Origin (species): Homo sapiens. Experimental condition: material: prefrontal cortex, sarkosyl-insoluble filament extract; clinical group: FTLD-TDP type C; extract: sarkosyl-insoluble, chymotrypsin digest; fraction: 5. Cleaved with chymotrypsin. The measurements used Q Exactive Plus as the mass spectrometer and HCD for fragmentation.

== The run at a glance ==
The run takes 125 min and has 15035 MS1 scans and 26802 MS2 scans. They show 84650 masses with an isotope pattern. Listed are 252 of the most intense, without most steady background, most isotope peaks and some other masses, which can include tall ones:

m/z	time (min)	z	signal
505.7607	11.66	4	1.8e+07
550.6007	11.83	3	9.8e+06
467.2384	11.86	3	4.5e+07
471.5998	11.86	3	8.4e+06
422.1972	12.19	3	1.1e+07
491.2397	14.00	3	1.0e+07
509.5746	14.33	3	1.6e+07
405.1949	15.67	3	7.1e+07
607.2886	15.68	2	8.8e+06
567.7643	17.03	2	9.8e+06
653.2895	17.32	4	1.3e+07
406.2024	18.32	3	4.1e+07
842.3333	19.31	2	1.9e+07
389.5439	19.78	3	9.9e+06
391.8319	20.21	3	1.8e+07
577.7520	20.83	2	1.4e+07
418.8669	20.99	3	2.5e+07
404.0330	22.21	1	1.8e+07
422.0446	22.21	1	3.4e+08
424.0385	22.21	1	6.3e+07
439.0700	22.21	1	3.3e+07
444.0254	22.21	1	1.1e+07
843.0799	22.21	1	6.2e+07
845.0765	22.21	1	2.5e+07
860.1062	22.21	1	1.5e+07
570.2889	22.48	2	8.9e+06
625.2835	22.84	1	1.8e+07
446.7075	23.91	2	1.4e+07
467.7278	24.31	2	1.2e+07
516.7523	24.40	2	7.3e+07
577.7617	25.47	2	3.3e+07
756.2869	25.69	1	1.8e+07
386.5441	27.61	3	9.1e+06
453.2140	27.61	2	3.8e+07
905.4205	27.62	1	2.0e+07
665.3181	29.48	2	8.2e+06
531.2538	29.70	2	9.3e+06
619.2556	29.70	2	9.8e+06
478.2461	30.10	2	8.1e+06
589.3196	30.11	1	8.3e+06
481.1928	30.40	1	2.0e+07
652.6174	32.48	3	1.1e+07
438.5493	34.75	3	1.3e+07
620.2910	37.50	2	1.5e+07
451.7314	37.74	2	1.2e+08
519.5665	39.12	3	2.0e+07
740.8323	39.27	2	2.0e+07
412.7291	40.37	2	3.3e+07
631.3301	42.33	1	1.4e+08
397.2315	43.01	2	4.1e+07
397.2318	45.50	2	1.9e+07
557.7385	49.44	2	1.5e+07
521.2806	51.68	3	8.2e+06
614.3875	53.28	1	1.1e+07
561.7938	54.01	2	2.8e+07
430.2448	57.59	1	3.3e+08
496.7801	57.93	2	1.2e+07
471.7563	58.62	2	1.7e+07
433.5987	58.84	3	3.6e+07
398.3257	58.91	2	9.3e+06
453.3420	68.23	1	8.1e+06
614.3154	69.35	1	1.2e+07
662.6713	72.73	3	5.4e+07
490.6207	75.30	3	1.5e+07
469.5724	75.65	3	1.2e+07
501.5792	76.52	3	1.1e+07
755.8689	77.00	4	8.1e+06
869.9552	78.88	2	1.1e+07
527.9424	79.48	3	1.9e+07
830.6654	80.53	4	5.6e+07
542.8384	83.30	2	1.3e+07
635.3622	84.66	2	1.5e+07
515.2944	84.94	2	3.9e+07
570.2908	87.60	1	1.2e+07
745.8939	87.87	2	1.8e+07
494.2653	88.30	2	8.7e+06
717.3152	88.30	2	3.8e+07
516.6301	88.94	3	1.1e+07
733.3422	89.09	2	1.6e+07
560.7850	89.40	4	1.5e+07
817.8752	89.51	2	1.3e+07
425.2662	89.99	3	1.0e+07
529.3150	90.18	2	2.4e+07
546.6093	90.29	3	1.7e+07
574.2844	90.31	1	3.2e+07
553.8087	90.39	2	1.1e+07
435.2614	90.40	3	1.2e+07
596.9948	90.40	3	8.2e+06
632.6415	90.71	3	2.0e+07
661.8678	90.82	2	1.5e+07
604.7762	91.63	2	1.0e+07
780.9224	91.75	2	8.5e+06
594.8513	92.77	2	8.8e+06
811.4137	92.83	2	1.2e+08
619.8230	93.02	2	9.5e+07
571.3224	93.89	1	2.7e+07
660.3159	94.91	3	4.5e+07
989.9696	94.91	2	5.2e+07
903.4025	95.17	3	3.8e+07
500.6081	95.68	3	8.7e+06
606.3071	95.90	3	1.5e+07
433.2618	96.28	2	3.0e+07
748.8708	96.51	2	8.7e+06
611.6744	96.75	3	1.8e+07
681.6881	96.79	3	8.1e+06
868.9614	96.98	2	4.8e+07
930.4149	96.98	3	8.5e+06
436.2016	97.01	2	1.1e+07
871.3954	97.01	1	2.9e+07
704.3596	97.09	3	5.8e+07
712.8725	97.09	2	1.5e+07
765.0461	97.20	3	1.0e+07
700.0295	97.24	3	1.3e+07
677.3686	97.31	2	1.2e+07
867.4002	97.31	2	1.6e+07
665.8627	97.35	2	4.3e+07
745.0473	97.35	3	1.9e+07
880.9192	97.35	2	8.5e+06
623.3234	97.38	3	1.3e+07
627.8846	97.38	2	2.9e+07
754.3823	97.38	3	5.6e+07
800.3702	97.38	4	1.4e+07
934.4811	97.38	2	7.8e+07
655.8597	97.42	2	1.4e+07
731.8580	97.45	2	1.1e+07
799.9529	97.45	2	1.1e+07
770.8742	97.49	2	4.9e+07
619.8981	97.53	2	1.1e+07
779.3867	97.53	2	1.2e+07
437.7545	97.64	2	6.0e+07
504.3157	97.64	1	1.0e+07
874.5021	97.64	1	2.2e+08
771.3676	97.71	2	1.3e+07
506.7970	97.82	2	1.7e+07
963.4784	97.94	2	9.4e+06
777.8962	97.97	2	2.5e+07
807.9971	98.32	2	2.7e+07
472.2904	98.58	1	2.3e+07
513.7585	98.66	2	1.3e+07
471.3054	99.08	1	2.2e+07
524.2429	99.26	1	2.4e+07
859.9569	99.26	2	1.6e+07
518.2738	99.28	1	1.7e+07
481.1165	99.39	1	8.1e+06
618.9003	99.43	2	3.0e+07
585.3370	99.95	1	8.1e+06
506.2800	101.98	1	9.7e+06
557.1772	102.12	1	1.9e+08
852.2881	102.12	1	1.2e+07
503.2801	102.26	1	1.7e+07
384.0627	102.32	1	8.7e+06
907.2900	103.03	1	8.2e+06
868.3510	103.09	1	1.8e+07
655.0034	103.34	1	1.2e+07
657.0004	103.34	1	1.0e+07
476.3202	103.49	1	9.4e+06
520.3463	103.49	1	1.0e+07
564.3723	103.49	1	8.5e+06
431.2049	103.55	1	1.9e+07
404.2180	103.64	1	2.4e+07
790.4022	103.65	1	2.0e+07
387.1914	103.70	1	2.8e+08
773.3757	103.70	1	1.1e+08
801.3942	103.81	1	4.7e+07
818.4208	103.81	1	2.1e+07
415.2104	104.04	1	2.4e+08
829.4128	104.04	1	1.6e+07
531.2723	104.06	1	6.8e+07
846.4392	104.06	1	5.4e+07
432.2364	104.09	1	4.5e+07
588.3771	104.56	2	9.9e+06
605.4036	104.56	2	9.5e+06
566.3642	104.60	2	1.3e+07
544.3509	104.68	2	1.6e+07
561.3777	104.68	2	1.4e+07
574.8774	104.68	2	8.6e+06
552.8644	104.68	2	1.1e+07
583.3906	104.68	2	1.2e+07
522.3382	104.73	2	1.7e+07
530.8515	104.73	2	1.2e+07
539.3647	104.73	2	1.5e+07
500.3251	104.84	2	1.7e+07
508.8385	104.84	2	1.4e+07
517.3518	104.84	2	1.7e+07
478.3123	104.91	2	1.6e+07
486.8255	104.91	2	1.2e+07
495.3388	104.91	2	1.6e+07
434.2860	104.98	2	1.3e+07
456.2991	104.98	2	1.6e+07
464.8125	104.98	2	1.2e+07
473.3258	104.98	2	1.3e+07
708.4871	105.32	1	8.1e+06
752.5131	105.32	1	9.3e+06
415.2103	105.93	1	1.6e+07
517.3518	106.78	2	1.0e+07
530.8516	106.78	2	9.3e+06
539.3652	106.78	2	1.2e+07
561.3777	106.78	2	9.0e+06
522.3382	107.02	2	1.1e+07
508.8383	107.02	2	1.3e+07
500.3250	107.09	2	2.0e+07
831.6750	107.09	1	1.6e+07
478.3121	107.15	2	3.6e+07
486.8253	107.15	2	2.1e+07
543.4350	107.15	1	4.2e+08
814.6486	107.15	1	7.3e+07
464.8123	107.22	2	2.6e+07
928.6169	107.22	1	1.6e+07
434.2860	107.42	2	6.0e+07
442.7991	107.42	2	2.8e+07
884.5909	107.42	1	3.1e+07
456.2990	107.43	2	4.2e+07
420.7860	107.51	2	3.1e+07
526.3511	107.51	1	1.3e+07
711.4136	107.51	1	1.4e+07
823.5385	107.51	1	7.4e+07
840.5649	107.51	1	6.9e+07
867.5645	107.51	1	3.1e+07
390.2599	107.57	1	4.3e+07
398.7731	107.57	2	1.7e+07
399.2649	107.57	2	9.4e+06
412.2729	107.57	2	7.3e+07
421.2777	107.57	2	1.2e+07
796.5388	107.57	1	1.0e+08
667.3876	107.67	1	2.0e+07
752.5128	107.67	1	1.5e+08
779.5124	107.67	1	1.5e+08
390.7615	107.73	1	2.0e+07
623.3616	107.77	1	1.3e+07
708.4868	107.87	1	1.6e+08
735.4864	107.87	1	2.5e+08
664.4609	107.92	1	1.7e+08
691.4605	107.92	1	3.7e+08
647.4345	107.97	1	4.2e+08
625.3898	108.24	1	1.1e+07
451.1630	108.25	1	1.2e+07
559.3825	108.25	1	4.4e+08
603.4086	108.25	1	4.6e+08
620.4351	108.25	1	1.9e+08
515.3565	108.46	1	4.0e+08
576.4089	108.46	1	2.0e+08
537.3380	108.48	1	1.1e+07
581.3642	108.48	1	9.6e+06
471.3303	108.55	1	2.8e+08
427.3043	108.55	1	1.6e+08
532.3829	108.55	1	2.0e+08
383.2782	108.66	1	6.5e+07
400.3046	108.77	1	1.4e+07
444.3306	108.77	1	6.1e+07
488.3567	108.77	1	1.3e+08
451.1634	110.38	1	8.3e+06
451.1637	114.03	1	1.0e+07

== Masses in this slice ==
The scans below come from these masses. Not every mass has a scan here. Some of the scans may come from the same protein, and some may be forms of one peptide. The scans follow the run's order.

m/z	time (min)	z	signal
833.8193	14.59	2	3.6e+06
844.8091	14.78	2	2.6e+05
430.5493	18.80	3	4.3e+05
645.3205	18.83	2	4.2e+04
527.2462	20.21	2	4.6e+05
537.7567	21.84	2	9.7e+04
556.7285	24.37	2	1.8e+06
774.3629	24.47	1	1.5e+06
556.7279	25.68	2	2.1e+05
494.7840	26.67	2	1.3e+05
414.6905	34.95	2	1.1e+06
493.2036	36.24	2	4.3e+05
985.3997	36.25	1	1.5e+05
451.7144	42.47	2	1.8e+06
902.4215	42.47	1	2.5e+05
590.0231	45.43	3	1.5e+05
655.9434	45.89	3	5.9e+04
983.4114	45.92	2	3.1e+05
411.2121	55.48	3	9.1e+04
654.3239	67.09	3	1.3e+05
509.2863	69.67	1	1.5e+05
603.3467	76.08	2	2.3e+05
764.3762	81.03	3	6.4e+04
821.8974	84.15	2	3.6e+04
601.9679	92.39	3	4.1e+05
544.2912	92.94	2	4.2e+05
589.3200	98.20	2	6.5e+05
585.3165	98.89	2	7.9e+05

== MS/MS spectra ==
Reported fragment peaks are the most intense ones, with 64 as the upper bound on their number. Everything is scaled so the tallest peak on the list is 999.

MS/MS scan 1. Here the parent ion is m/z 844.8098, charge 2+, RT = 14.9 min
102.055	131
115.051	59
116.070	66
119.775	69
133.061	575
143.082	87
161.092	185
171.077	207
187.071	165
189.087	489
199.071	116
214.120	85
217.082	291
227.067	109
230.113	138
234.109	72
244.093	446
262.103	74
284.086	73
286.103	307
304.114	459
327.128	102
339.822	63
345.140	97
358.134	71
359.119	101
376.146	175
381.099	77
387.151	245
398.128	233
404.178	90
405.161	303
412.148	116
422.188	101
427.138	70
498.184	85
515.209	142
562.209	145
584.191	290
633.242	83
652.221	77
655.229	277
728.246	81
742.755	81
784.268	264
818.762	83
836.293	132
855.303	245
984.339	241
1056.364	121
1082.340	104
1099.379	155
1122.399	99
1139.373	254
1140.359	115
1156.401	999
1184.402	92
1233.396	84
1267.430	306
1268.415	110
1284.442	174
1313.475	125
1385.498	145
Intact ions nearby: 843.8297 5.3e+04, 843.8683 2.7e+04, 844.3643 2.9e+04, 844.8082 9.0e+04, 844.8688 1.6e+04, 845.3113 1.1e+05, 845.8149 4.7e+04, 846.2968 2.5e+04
Proposed peptide: TSDTQGDEAEAGEGGEN and a sodium ion in place of a proton (+21.982 Da), position not fixed by the fragments, fairly confident, 90%
From: 14-3-3 protein zeta/delta (YWHAZ, P63104)
Fragment matches: [(133.061, "y1"), (262.103, "y2"), (376.146, "y4"), (562.209, "y6"), (633.242, "y7"), (784.268, "y8"), (855.303, "y9"), (984.339, "y10"), (1099.379, "y11"), (1156.401, "y12"), (1284.442, "y13"), (1385.498, "y14"), (189.087, "b2"), (304.114, "b3"), (405.161, "b4"), (1056.364, "b10"), (1313.475, "b13"), (115.051, "y1-18"), (244.093, "y2-18"), (358.134, "y4-18"), (359.119, "y4-17"), (1082.340, "y11-17"), (1139.373, "y12-17"), (1267.430, "y13-17"), (171.077, "b2-18"), (286.103, "b3-18"), (387.151, "b4-18"), (515.209, "b5-18"), (161.092, "a2"), (836.293, "prec-17^2"), (187.071, "GE internal"), (199.071, "DT-18 internal"), (217.082, "DT internal"), (230.113, "TQ internal"), (327.128, "DTQ-18 internal"), (345.140, "DTQ internal"), (102.055, "Imm-E")]

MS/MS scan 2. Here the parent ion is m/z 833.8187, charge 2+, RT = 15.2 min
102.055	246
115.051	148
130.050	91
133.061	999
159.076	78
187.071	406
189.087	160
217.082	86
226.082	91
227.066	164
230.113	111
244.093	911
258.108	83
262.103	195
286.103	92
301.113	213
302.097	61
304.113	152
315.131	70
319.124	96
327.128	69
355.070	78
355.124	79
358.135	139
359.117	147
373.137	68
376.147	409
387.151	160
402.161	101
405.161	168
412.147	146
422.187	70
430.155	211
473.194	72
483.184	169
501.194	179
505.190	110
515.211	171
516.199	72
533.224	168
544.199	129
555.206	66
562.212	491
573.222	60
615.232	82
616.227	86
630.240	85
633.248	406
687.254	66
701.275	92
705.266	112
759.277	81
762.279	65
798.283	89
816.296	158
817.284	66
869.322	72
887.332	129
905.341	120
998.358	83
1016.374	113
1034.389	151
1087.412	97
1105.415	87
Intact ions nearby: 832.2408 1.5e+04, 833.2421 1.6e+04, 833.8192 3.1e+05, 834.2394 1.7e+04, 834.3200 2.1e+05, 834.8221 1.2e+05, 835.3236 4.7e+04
Relative to scan 1, the neutral mass is about 21.98 Da lighter. Recurring here: that scan's b2, b3, b4, y1, y2, y4, y6 and y7. Shifted by that mass: scan 1's b10 to 1034.389, y8 to 762.279.
Proposed peptide: TSDTQGDEAEAGEGGEN, confident, 99%
From: 14-3-3 protein zeta/delta (YWHAZ, P63104)
Fragment matches: [(133.061, "y1"), (262.103, "y2"), (319.124, "y3"), (376.147, "y4"), (505.190, "y5"), (562.212, "y6"), (633.248, "y7"), (762.279, "y8"), (189.087, "b2"), (304.113, "b3"), (405.161, "b4"), (533.224, "b5"), (705.266, "b7"), (905.341, "b9"), (1034.389, "b10"), (1105.415, "b11"), (115.051, "y1-18"), (244.093, "y2-18"), (301.113, "y3-18"), (302.097, "y3-17"), (358.135, "y4-18"), (359.117, "y4-17"), (544.199, "y6-18"), (615.232, "y7-18"), (616.227, "y7-17"), (286.103, "b3-18"), (387.151, "b4-18"), (515.211, "b5-18"), (516.199, "b5-17"), (573.222, "b6-17"), (687.254, "b7-18"), (816.296, "b8-18"), (817.284, "b8-17"), (887.332, "b9-18"), (1016.374, "b10-18"), (1087.412, "b11-18"), (159.076, "GE-28 internal"), (187.071, "GE internal"), (217.082, "DT internal"), (230.113, "TQ internal"), (258.108, "EAG internal"), (315.131, "AGEG internal"), (373.137, "GDEA internal"), (402.161, "DTQG internal"), (430.155, "QGDE internal"), (102.055, "Imm-E")]

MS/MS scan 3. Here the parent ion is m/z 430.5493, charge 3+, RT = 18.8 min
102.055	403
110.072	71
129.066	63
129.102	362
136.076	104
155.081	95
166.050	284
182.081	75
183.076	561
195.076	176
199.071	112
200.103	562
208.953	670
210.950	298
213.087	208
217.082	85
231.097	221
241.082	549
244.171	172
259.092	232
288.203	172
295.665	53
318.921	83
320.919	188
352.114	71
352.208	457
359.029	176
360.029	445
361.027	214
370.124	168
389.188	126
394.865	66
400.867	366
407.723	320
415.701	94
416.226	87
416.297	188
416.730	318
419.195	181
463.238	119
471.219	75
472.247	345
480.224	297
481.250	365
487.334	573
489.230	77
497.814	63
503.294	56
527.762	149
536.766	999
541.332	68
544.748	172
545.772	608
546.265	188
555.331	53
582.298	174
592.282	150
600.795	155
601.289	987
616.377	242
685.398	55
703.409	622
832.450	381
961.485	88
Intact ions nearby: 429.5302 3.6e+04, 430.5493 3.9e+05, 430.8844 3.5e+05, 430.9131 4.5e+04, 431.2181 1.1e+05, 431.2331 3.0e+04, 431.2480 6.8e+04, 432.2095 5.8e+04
Proposed peptide: AQEEESEAKRL, confident, 99%
From: Pescadillo homolog (PES1, O00541)
Fragment matches: [(288.203, "y2"), (416.297, "y3"), (487.334, "y4"), (244.171, "y4^2"), (616.377, "y5"), (703.409, "y6"), (352.208, "y6^2"), (832.450, "y7"), (416.730, "y7^2"), (961.485, "y8"), (481.250, "y8^2"), (545.772, "y9^2"), (200.103, "b2"), (685.398, "y6-18"), (407.723, "y7-18^2"), (472.247, "y8-18^2"), (536.766, "y9-18^2"), (600.795, "y10-18^2"), (601.289, "y10-17^2"), (183.076, "b2-17"), (199.071, "ES-18 internal"), (217.082, "ES internal"), (231.097, "EE-28 internal"), (241.082, "EE-18 internal"), (259.092, "EE internal"), (102.055, "Imm-E")]

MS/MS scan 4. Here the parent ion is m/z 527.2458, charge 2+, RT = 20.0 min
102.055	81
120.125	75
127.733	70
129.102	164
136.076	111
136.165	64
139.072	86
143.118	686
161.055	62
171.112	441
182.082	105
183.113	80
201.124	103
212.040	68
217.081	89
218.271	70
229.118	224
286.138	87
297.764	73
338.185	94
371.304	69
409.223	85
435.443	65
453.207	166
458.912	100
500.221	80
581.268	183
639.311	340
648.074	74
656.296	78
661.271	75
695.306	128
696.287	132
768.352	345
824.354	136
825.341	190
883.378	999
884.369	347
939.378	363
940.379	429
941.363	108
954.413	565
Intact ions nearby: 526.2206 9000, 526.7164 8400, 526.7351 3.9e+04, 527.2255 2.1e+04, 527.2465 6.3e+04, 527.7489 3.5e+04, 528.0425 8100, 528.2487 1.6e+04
Proposed peptide: VADETERAY, confident, 99%
From: Ribosomal protein S6 kinase alpha-5 (RPS6KA5, O75582)
Fragment matches: [(182.082, "y1"), (409.223, "y3"), (639.311, "y5"), (768.352, "y6"), (883.378, "y7"), (954.413, "y8"), (171.112, "b2"), (286.138, "b3"), (143.118, "a2"), (102.055, "Imm-E"), (136.076, "Imm-Y")]

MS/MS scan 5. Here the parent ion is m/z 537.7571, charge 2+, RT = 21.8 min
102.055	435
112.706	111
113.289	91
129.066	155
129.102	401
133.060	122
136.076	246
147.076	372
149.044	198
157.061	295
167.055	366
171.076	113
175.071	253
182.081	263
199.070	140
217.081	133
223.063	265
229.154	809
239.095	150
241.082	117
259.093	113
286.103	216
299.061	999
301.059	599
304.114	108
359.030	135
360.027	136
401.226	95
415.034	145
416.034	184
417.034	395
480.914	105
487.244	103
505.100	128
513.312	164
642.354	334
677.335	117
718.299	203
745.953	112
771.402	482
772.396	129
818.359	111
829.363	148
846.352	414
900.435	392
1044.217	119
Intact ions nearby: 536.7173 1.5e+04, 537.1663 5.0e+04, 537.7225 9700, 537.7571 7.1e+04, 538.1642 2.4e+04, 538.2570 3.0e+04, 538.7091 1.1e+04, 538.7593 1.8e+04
Proposed peptide: SSEEERQPL, confident, 99%
From: Solute carrier family 49 member 4 (SLC49A4, Q96SL1)
Fragment matches: [(229.154, "y2"), (513.312, "y4"), (642.354, "y5"), (771.402, "y6"), (900.435, "y7"), (175.071, "b2"), (304.114, "b3"), (718.299, "b6"), (846.352, "b7"), (157.061, "b2-18"), (286.103, "b3-18"), (147.076, "a2"), (818.359, "a7"), (102.055, "Imm-E")]

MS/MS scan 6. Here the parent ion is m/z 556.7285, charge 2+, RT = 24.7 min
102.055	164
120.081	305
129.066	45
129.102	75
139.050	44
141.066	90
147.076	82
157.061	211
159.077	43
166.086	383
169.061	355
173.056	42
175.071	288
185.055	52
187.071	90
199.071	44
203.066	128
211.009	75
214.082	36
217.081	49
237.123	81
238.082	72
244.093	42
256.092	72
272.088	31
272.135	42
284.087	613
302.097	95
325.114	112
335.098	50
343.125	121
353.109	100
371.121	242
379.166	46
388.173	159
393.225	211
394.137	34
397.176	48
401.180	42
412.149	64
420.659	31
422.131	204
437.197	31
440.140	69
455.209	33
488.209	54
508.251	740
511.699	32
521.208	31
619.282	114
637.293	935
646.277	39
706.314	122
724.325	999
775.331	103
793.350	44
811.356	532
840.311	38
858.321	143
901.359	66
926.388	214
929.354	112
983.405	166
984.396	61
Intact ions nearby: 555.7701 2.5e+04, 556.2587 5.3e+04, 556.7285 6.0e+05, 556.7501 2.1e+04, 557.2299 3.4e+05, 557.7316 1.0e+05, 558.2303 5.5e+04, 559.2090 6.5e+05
Proposed peptide: EGDSSEDRAF, confident, 99%
From: Brevican core protein (BCAN, Q96GW7)
Fragment matches: [(166.086, "y1"), (237.123, "y2"), (393.225, "y3"), (508.251, "y4"), (637.293, "y5"), (724.325, "y6"), (811.356, "y7"), (926.388, "y8"), (983.405, "y9"), (187.071, "b2"), (302.097, "b3"), (619.282, "y5-18"), (706.314, "y6-18"), (793.350, "y7-18"), (397.176, "y7-18^2"), (169.061, "b2-18"), (284.087, "b3-18"), (371.121, "b4-18"), (858.321, "b8-18"), (929.354, "b9-18"), (102.055, "a1"), (159.077, "a2"), (147.076, "SS-28 internal"), (157.061, "SS-18 internal"), (173.056, "GD internal"), (175.071, "SS internal"), (185.055, "DS-18 internal"), (199.071, "SE-18 internal"), (203.066, "DS internal"), (217.081, "SE internal"), (272.135, "DR internal"), (401.180, "EDR internal"), (488.209, "SEDR internal"), (120.081, "Imm-F")]

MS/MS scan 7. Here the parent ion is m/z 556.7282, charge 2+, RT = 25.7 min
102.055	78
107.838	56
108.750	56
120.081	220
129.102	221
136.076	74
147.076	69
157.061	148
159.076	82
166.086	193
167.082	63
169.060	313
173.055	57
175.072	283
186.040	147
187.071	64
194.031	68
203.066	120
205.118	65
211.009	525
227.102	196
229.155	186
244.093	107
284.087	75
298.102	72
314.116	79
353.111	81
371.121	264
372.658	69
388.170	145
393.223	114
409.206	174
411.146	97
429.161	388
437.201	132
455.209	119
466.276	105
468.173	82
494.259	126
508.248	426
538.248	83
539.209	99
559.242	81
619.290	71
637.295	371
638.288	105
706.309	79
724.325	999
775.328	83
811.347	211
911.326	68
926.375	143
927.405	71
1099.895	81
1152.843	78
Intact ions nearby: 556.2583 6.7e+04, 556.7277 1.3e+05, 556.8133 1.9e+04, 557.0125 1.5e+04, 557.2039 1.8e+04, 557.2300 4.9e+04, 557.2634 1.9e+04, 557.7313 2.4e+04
The same precursor as scan 6. Recurring here: scan 6's b2, y1, y3, y4, y5, y6, y7 and y8.
Proposed peptide: EGDSSEDRAF, confident, 99%
From: Brevican core protein (BCAN, Q96GW7)
Fragment matches: [(166.086, "y1"), (393.223, "y3"), (508.248, "y4"), (637.295, "y5"), (724.325, "y6"), (811.347, "y7"), (926.375, "y8"), (187.071, "b2"), (619.290, "y5-18"), (706.309, "y6-18"), (169.060, "b2-18"), (284.087, "b3-18"), (371.121, "b4-18"), (102.055, "a1"), (159.076, "a2"), (147.076, "SS-28 internal"), (157.061, "SS-18 internal"), (173.055, "GD internal"), (175.072, "SS internal"), (203.066, "DS internal"), (120.081, "Imm-F")]

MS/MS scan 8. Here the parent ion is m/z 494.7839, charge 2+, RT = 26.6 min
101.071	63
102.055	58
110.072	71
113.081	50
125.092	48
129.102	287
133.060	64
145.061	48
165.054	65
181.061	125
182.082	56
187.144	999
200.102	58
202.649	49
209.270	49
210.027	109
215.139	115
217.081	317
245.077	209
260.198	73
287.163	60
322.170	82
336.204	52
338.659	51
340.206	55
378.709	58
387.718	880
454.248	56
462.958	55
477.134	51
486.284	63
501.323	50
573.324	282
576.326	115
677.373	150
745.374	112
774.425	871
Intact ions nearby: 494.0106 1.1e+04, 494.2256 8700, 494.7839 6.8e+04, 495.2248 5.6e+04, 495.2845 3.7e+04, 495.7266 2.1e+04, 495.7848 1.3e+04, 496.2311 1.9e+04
Proposed peptide: TIPTC[Carbamidomethyl]RKL, fairly confident, 85%
From: Claudin-11 (CLDN11, O75508)
Fragment matches: [(260.198, "y2"), (576.326, "y4"), (677.373, "y5"), (774.425, "y6"), (387.718, "y6^2"), (215.139, "b2"), (378.709, "y6-18^2"), (187.144, "a2")]

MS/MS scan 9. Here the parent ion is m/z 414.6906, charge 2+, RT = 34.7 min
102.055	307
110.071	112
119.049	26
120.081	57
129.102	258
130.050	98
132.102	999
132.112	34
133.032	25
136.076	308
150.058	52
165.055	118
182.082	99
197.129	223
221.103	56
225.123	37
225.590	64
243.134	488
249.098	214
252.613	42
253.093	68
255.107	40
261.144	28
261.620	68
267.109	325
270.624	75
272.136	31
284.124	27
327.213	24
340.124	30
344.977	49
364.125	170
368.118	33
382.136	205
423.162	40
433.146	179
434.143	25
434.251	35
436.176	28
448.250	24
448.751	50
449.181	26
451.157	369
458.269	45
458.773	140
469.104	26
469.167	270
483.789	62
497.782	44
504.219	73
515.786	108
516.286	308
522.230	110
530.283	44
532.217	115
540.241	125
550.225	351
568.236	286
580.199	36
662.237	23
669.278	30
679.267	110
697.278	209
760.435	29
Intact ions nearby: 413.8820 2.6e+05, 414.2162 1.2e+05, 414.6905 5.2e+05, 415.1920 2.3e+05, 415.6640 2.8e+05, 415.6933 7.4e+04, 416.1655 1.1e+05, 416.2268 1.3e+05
Proposed peptide: EHDSVEL, fairly confident, 90%
From: S-formylglutathione hydrolase (ESD, P10768)
Fragment matches: [(132.102, "y1"), (261.144, "y2"), (267.109, "b2"), (382.136, "b3"), (469.167, "b4"), (568.236, "b5"), (697.278, "b6"), (243.134, "y2-18"), (249.098, "b2-18"), (364.125, "b3-18"), (451.157, "b4-18"), (550.225, "b5-18"), (679.267, "b6-18"), (102.055, "a1"), (540.241, "a5"), (253.093, "HD internal"), (340.124, "HDS internal"), (110.071, "Imm-H")]

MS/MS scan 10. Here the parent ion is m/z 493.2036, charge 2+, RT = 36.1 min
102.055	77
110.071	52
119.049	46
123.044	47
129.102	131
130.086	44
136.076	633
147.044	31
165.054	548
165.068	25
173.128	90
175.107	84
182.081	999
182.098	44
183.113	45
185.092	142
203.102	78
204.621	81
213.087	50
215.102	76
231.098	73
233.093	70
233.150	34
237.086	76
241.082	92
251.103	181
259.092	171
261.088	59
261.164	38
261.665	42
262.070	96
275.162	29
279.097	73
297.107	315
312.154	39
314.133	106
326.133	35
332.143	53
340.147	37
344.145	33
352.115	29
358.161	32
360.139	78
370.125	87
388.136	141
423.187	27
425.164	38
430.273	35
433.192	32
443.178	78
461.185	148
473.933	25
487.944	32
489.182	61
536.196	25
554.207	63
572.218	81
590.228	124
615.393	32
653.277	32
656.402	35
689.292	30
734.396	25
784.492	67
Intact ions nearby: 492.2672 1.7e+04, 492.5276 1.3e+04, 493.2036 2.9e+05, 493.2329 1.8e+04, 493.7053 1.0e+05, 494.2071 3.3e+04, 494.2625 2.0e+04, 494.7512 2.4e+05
Proposed peptide: TTEEEVDY, confident, 99%
From: Cysteine desulfurase (NFS1, Q9Y697)
Fragment matches: [(182.081, "y1"), (297.107, "y2"), (203.102, "b2"), (332.143, "b3"), (461.185, "b4"), (590.228, "b5"), (689.292, "b6"), (279.097, "y2-18"), (185.092, "b2-18"), (314.133, "b3-18"), (443.178, "b4-18"), (572.218, "b5-18"), (175.107, "a2"), (433.192, "a4"), (213.087, "TE-18 internal"), (215.102, "VD internal"), (231.098, "TE internal"), (241.082, "EE-18 internal"), (259.092, "EE internal"), (326.133, "EVD-18 internal"), (340.147, "EEV-18 internal"), (344.145, "EVD internal"), (358.161, "EEV internal"), (360.139, "TEE internal"), (370.125, "EEE-18 internal"), (388.136, "EEE internal"), (489.182, "TEEE internal"), (102.055, "Imm-E"), (136.076, "Imm-Y")]

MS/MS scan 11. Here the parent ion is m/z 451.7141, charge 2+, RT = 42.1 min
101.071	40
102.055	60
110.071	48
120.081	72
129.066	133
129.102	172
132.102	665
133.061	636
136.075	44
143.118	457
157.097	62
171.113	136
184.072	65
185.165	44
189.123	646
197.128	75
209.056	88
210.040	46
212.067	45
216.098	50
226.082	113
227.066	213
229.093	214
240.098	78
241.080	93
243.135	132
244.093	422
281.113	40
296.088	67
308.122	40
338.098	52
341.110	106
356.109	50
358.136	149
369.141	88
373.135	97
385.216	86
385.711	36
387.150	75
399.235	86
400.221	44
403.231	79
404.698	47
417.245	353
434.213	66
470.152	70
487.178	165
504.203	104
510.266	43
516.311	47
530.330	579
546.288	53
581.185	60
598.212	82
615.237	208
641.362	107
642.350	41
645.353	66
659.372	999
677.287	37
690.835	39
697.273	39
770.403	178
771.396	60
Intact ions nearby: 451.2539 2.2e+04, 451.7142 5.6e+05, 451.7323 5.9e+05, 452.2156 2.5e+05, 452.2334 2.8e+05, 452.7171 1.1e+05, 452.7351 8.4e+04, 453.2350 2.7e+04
Proposed peptide: NNEEQVGL, fairly confident, 90%; NENQEVIG, doubtful, 5%
From: Aldo-keto reductase family 1 member C1 (AKR1C1, Q04828) (or a close relative)
Fragment matches (best match): [(132.102, "y1"), (189.123, "y2"), (229.093, "b2"), (358.136, "b3"), (487.178, "b4"), (615.237, "b5"), (171.113, "y2-18"), (212.067, "b2-17"), (341.110, "b3-17"), (470.152, "b4-17"), (598.212, "b5-17"), (697.273, "b6-17"), (369.141, "EEQ-18 internal"), (373.135, "NEE internal"), (387.150, "EEQ internal"), (101.071, "Imm-Q"), (102.055, "Imm-E")]

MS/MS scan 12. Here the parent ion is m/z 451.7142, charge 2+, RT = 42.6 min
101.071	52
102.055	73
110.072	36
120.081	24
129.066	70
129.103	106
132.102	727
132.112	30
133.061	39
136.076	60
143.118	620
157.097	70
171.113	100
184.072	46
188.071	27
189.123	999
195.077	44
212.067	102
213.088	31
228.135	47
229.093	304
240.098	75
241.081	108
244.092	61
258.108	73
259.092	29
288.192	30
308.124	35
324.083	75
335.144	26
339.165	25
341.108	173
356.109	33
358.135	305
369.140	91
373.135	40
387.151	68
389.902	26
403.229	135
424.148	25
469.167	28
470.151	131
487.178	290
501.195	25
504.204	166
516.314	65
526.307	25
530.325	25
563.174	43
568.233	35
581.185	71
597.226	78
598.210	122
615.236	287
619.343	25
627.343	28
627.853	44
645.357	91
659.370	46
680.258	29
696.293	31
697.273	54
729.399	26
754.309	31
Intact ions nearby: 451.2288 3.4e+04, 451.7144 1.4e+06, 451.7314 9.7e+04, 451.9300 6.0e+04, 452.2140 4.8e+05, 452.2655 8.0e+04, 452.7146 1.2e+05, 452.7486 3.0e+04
Same precursor as scan 11. Recurring here: scan 11's b2, b3, b4, b5, y1 and y2.
Proposed peptide: NNEEQVGL, fairly confident, 95%
From: Aldo-keto reductase family 1 member C1 (AKR1C1, Q04828) (or a close relative)
Fragment matches: [(132.102, "y1"), (189.123, "y2"), (288.192, "y3"), (229.093, "b2"), (358.135, "b3"), (487.178, "b4"), (615.236, "b5"), (171.113, "y2-18"), (212.067, "b2-17"), (341.108, "b3-17"), (469.167, "b4-18"), (470.151, "b4-17"), (597.226, "b5-18"), (598.210, "b5-17"), (696.293, "b6-18"), (697.273, "b6-17"), (129.103, "VG-28 internal"), (157.097, "VG internal"), (228.135, "QV internal"), (240.098, "EQ-18 internal"), (241.081, "EE-18 internal"), (244.092, "NE internal"), (258.108, "EQ internal"), (259.092, "EE internal"), (369.140, "EEQ-18 internal"), (373.135, "NEE internal"), (387.151, "EEQ internal"), (501.195, "NEEQ internal"), (101.071, "Imm-Q"), (102.055, "Imm-E")]

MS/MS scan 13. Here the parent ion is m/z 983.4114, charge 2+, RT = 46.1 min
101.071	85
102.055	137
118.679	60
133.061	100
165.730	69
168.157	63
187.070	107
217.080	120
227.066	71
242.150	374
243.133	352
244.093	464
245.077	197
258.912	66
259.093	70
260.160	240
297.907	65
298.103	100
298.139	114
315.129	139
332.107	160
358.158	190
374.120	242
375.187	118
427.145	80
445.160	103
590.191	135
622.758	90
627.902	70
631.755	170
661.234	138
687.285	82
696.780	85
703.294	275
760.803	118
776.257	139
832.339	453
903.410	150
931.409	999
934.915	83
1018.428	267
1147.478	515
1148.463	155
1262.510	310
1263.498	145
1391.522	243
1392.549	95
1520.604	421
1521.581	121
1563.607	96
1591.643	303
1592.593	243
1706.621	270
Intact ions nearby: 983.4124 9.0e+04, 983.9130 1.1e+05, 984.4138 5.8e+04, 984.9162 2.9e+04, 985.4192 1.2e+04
Proposed peptide: SSAARDDEVSEDEEADQL, confident, 99%
From: Peroxisomal leader peptide-processing protease (TYSND1, Q2T9J0)
Fragment matches: [(260.160, "y2"), (375.187, "y3"), (1263.498, "y11"), (703.294, "b7"), (832.339, "b8"), (931.409, "b9"), (1018.428, "b10"), (1147.478, "b11"), (1262.510, "b12"), (631.755, "b12^2"), (1520.604, "b14"), (760.803, "b14^2"), (1591.643, "b15"), (242.150, "y2-18"), (243.133, "y2-17"), (358.158, "y3-17"), (687.285, "y6-17"), (622.758, "b12-18^2"), (903.410, "a9"), (187.070, "AD internal"), (217.080, "SE internal"), (227.066, "DE-18 internal"), (244.093, "DQ internal"), (245.077, "DE internal"), (259.093, "EE internal"), (315.129, "ADQ internal"), (332.107, "SED internal"), (374.120, "EDE internal"), (101.071, "Imm-Q"), (102.055, "Imm-E")]

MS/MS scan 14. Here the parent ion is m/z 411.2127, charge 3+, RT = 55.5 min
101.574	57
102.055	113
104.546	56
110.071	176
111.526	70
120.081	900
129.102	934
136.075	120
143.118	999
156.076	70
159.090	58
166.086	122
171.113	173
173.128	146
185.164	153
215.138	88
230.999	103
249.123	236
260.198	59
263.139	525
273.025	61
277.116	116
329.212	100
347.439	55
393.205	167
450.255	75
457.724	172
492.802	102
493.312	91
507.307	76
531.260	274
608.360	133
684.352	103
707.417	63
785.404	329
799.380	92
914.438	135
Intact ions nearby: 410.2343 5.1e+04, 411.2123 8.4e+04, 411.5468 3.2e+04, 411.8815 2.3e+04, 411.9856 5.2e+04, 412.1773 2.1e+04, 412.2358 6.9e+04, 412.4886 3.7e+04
Proposed peptide: AVFETGARHPF, confident, 99%
From: Isocitrate dehydrogenase [NAD] subunit beta, mitochondrial (IDH3B, O43837)
Fragment matches: [(166.086, "y1"), (263.139, "y2"), (684.352, "y6"), (785.404, "y7"), (393.205, "y7^2"), (914.438, "y8"), (457.724, "y8^2"), (531.260, "y9^2"), (171.113, "b2"), (143.118, "a2"), (249.123, "FE-28 internal"), (277.116, "FE internal"), (102.055, "Imm-E"), (110.071, "Imm-H"), (120.081, "Imm-F")]

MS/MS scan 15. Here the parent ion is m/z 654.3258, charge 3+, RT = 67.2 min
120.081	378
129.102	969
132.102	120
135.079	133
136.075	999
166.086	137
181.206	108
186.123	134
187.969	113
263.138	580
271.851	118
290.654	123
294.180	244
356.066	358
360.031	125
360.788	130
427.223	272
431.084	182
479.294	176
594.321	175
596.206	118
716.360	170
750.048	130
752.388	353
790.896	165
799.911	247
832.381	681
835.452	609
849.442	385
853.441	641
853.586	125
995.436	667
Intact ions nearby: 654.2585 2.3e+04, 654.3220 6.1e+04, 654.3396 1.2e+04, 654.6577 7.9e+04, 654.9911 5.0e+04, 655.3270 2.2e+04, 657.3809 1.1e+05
Proposed peptide: KFNPETDYLTGTDGKKF, confident, 99%
From: Aconitate hydratase, mitochondrial (ACO2, Q99798)
Fragment matches: [(166.086, "y1"), (294.180, "y2"), (479.294, "y4"), (594.321, "y5"), (752.388, "y7"), (853.441, "y8"), (427.223, "y8^2"), (832.381, "b7"), (995.436, "b8"), (186.123, "GK internal"), (120.081, "Imm-F"), (136.075, "Imm-Y")]

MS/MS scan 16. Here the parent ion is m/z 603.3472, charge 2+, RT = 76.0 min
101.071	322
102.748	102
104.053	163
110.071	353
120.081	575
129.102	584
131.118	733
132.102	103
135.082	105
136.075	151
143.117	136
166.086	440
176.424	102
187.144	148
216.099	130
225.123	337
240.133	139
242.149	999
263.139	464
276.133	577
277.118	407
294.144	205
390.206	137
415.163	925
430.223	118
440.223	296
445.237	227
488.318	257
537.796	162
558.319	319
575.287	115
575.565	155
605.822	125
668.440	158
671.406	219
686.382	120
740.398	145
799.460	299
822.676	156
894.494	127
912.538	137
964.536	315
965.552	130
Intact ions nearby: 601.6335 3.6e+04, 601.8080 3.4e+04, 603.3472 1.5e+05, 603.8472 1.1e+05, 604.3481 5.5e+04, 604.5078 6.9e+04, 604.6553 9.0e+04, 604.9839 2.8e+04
Proposed peptide: LQTSQKIIQF, confident, 99%
From: Ethanolamine-phosphate cytidylyltransferase (PCYT2, Q99447)
Fragment matches: [(166.086, "y1"), (294.144, "y2"), (964.536, "y8"), (242.149, "b2"), (430.223, "b4"), (686.382, "b6"), (799.460, "b7"), (912.538, "b8"), (276.133, "y2-18"), (277.118, "y2-17"), (390.206, "y3-17"), (537.796, "y9-18^2"), (225.123, "b2-17"), (445.237, "TSQK internal"), (101.071, "Imm-Q"), (120.081, "Imm-F")]

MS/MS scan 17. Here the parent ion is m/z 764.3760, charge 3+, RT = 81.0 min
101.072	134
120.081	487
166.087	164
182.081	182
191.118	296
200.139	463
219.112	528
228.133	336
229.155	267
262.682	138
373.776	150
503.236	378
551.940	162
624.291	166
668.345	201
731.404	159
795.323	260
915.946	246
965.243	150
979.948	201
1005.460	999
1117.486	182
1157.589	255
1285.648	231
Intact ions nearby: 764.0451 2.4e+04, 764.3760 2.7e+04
Proposed peptide: AFLEAARQQAAQPLGERDGDF at M+1, fairly confident, 85%
From: Ethanolamine-phosphate cytidylyltransferase (PCYT2, Q99447)
Fragment matches: [(166.087, "y1"), (795.323, "y7"), (1005.460, "y9"), (503.236, "y9^2"), (219.112, "b2"), (1157.589, "b11"), (1285.648, "b12"), (191.118, "a2"), (101.072, "Imm-Q"), (120.081, "Imm-F")]

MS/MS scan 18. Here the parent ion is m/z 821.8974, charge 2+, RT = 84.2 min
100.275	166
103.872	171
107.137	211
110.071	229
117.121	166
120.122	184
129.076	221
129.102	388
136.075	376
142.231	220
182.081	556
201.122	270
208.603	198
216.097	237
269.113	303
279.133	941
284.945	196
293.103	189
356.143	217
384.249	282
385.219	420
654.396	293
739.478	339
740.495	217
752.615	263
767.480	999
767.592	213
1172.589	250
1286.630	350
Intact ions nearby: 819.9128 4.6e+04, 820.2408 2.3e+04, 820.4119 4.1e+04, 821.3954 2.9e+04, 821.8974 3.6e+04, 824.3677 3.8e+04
Proposed peptide: DIRVGLIGSC[Carbamidomethyl]TNSSY at M+1, confident, 99%
From: Aconitate hydratase, mitochondrial (ACO2, Q99798)
Fragment matches: [(182.081, "y1"), (269.113, "y2"), (356.143, "y3"), (385.219, "b3"), (654.396, "b6"), (767.480, "b7"), (384.249, "b7^2"), (1172.589, "b11"), (1286.630, "b12"), (201.122, "a2"), (739.478, "a7"), (216.097, "TN internal"), (136.075, "Imm-Y")]

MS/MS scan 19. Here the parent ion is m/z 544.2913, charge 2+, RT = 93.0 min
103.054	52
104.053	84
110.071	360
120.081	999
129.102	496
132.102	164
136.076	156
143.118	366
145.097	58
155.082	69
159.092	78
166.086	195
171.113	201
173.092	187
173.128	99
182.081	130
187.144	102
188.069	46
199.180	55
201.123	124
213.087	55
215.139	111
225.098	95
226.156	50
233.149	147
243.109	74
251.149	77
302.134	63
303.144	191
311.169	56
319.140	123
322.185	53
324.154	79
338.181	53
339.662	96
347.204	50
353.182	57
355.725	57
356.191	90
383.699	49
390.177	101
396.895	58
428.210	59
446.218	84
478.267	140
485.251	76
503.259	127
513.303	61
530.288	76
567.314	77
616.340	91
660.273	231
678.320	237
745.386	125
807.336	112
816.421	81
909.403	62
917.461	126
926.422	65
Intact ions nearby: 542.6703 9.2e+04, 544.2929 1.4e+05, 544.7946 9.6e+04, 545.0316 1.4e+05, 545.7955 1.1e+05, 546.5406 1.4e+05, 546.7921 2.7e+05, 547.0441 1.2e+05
Proposed peptide: AVTAELLSHF, confident, 99%
From: Ethanolamine-phosphate cytidylyltransferase (PCYT2, Q99447)
Fragment matches: [(166.086, "y1"), (303.144, "y2"), (390.177, "y3"), (503.259, "y4"), (616.340, "y5"), (745.386, "y6"), (816.421, "y7"), (917.461, "y8"), (171.113, "b2"), (485.251, "y4-18"), (567.314, "b6-18"), (143.118, "a2"), (145.097, "TA-28 internal"), (155.082, "TA-18 internal"), (173.092, "TA internal"), (173.128, "VT-28 internal"), (201.123, "VT internal"), (225.098, "SH internal"), (302.134, "TAE internal"), (338.181, "LSH internal"), (110.071, "Imm-H"), (120.081, "Imm-F")]

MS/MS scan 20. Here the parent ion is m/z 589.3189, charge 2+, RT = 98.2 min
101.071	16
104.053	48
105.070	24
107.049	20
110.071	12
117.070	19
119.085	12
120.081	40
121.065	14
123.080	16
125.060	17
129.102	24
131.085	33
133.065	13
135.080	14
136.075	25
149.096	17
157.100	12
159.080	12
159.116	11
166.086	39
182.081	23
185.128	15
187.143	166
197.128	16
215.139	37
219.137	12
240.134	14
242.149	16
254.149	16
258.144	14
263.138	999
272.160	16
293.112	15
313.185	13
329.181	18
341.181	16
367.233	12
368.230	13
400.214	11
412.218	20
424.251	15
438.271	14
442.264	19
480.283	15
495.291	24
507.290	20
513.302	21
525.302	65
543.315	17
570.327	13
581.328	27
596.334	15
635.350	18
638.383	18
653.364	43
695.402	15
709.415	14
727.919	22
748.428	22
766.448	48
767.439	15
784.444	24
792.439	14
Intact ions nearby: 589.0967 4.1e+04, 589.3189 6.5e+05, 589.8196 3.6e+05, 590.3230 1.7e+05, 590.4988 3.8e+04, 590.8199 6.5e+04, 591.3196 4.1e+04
Proposed peptide: TIGSLALAGMPF, confident, 99%
From: NADH-ubiquinone oxidoreductase chain 5 (MT-ND5, P03915)
Fragment matches: [(166.086, "y1"), (263.138, "y2"), (215.139, "b2"), (272.160, "b3"), (543.315, "b6"), (197.128, "b2-18"), (254.149, "b3-18"), (341.181, "b4-18"), (525.302, "b6-18"), (638.383, "b7-18"), (709.415, "b8-18"), (766.448, "b9-18"), (187.143, "a2"), (185.128, "LA internal"), (240.134, "IGS-18 internal"), (242.149, "LAG internal"), (258.144, "IGS internal"), (313.185, "ALAG internal"), (329.181, "GSLA internal"), (104.053, "Imm-M"), (120.081, "Imm-F")]

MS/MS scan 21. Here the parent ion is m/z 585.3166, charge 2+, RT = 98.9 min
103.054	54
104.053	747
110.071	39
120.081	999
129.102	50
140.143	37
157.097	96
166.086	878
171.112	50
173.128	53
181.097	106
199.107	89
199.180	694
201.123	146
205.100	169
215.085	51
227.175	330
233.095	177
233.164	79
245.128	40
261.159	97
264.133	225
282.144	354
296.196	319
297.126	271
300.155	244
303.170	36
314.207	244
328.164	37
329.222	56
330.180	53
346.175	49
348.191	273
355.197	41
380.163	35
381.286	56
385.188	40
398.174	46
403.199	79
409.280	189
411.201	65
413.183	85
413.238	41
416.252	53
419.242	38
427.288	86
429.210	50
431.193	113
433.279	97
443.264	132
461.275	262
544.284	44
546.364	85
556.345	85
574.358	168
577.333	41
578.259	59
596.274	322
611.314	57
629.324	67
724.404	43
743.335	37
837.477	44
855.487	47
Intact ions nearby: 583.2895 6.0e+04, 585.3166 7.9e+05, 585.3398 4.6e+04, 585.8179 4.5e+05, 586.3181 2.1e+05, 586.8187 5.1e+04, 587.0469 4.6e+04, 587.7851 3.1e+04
Proposed peptide: IISLFPTTMF, confident, 99%
From: NADH-ubiquinone oxidoreductase chain 5 (MT-ND5, P03915)
Fragment matches: [(166.086, "y1"), (297.126, "y2"), (398.174, "y3"), (596.274, "y5"), (743.335, "y6"), (227.175, "b2"), (314.207, "b3"), (427.288, "b4"), (574.358, "b5"), (380.163, "y3-18"), (578.259, "y5-18"), (296.196, "b3-18"), (409.280, "b4-18"), (556.345, "b5-18"), (855.487, "b8-18"), (199.180, "a2"), (546.364, "a5"), (171.112, "PT-28 internal"), (173.128, "IS-28 internal"), (181.097, "PT-18 internal"), (199.107, "PT internal"), (201.123, "IS internal"), (205.100, "TM-28 internal"), (215.085, "TM-18 internal"), (233.095, "TM internal"), (233.164, "LF-28 internal"), (245.128, "FP internal"), (261.159, "LF internal"), (282.144, "PTT-18 internal"), (300.155, "PTT internal"), (328.164, "FPT-18 internal"), (330.180, "SLF-18 internal"), (346.175, "FPT internal"), (348.191, "SLF internal"), (431.193, "PTTM internal"), (461.275, "ISLF internal"), (104.053, "Imm-M"), (120.081, "Imm-F")]

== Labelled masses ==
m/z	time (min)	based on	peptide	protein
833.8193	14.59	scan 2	TSDTQGDEAEAGEGGEN	YWHAZ
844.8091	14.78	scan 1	TSDTQGDEAEAGEGGEN plus a sodium ion in place of a proton (+21.982 Da), site not determined	YWHAZ
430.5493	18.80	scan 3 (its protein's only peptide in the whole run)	AQEEESEAKRL	PES1 (rests on one peptide)
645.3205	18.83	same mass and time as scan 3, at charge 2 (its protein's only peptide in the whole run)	AQEEESEAKRL	PES1 (rests on one peptide)
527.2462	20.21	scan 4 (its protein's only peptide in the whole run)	VADETERAY	RPS6KA5 (rests on one peptide)
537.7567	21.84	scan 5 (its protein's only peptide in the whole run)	SSEEERQPL	SLC49A4 (rests on one peptide)
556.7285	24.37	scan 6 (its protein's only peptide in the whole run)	EGDSSEDRAF	BCAN (rests on one peptide)
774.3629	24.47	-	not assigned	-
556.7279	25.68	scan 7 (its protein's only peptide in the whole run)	EGDSSEDRAF	BCAN (rests on one peptide)
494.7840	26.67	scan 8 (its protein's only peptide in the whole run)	TIPTC[Carbamidomethyl]RKL	CLDN11 (rests on one peptide)
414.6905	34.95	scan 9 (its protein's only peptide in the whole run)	EHDSVEL	ESD (rests on one peptide)
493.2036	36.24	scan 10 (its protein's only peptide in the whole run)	TTEEEVDY	NFS1 (rests on one peptide)
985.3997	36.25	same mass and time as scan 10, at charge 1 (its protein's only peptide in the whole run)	TTEEEVDY	NFS1 (rests on one peptide)
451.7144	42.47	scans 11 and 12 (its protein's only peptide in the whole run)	NNEEQVGL	AKR1C1 (or a close relative) (rests on one peptide)
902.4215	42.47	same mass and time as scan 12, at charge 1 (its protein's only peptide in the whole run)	NNEEQVGL	AKR1C1 (or a close relative) (rests on one peptide)
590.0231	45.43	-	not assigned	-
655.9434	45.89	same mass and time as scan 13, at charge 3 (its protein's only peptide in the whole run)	SSAARDDEVSEDEEADQL	TYSND1 (rests on one peptide)
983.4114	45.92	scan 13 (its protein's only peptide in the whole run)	SSAARDDEVSEDEEADQL	TYSND1 (rests on one peptide)
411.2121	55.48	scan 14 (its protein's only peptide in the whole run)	AVFETGARHPF	IDH3B (rests on one peptide)
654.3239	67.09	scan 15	KFNPETDYLTGTDGKKF	ACO2
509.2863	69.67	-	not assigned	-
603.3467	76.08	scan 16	LQTSQKIIQF	PCYT2
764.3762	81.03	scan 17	AFLEAARQQAAQPLGERDGDF at M+1	PCYT2
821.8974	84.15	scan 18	DIRVGLIGSC[Carbamidomethyl]TNSSY at M+1	ACO2
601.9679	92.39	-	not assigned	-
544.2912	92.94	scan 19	AVTAELLSHF	PCYT2
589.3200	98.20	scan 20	TIGSLALAGMPF	MT-ND5
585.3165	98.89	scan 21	IISLFPTTMF	MT-ND5

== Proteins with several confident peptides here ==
- Scans 15 and 18: 2 peptides of Aconitate hydratase, mitochondrial (ACO2, Q99798). These scans cover residues 376-390 and 506-522 of its 780 residues.
- Scans 16, 17 and 19: 3 peptides of Ethanolamine-phosphate cytidylyltransferase (PCYT2, Q99447). These scans cover residues 194-203, 291-300 and 369-389 of its 389 residues.
- Scans 20 and 21: 2 peptides of NADH-ubiquinone oxidoreductase chain 5 (MT-ND5, P03915). These scans cover residues 45-54 and 374-385 of its 603 residues.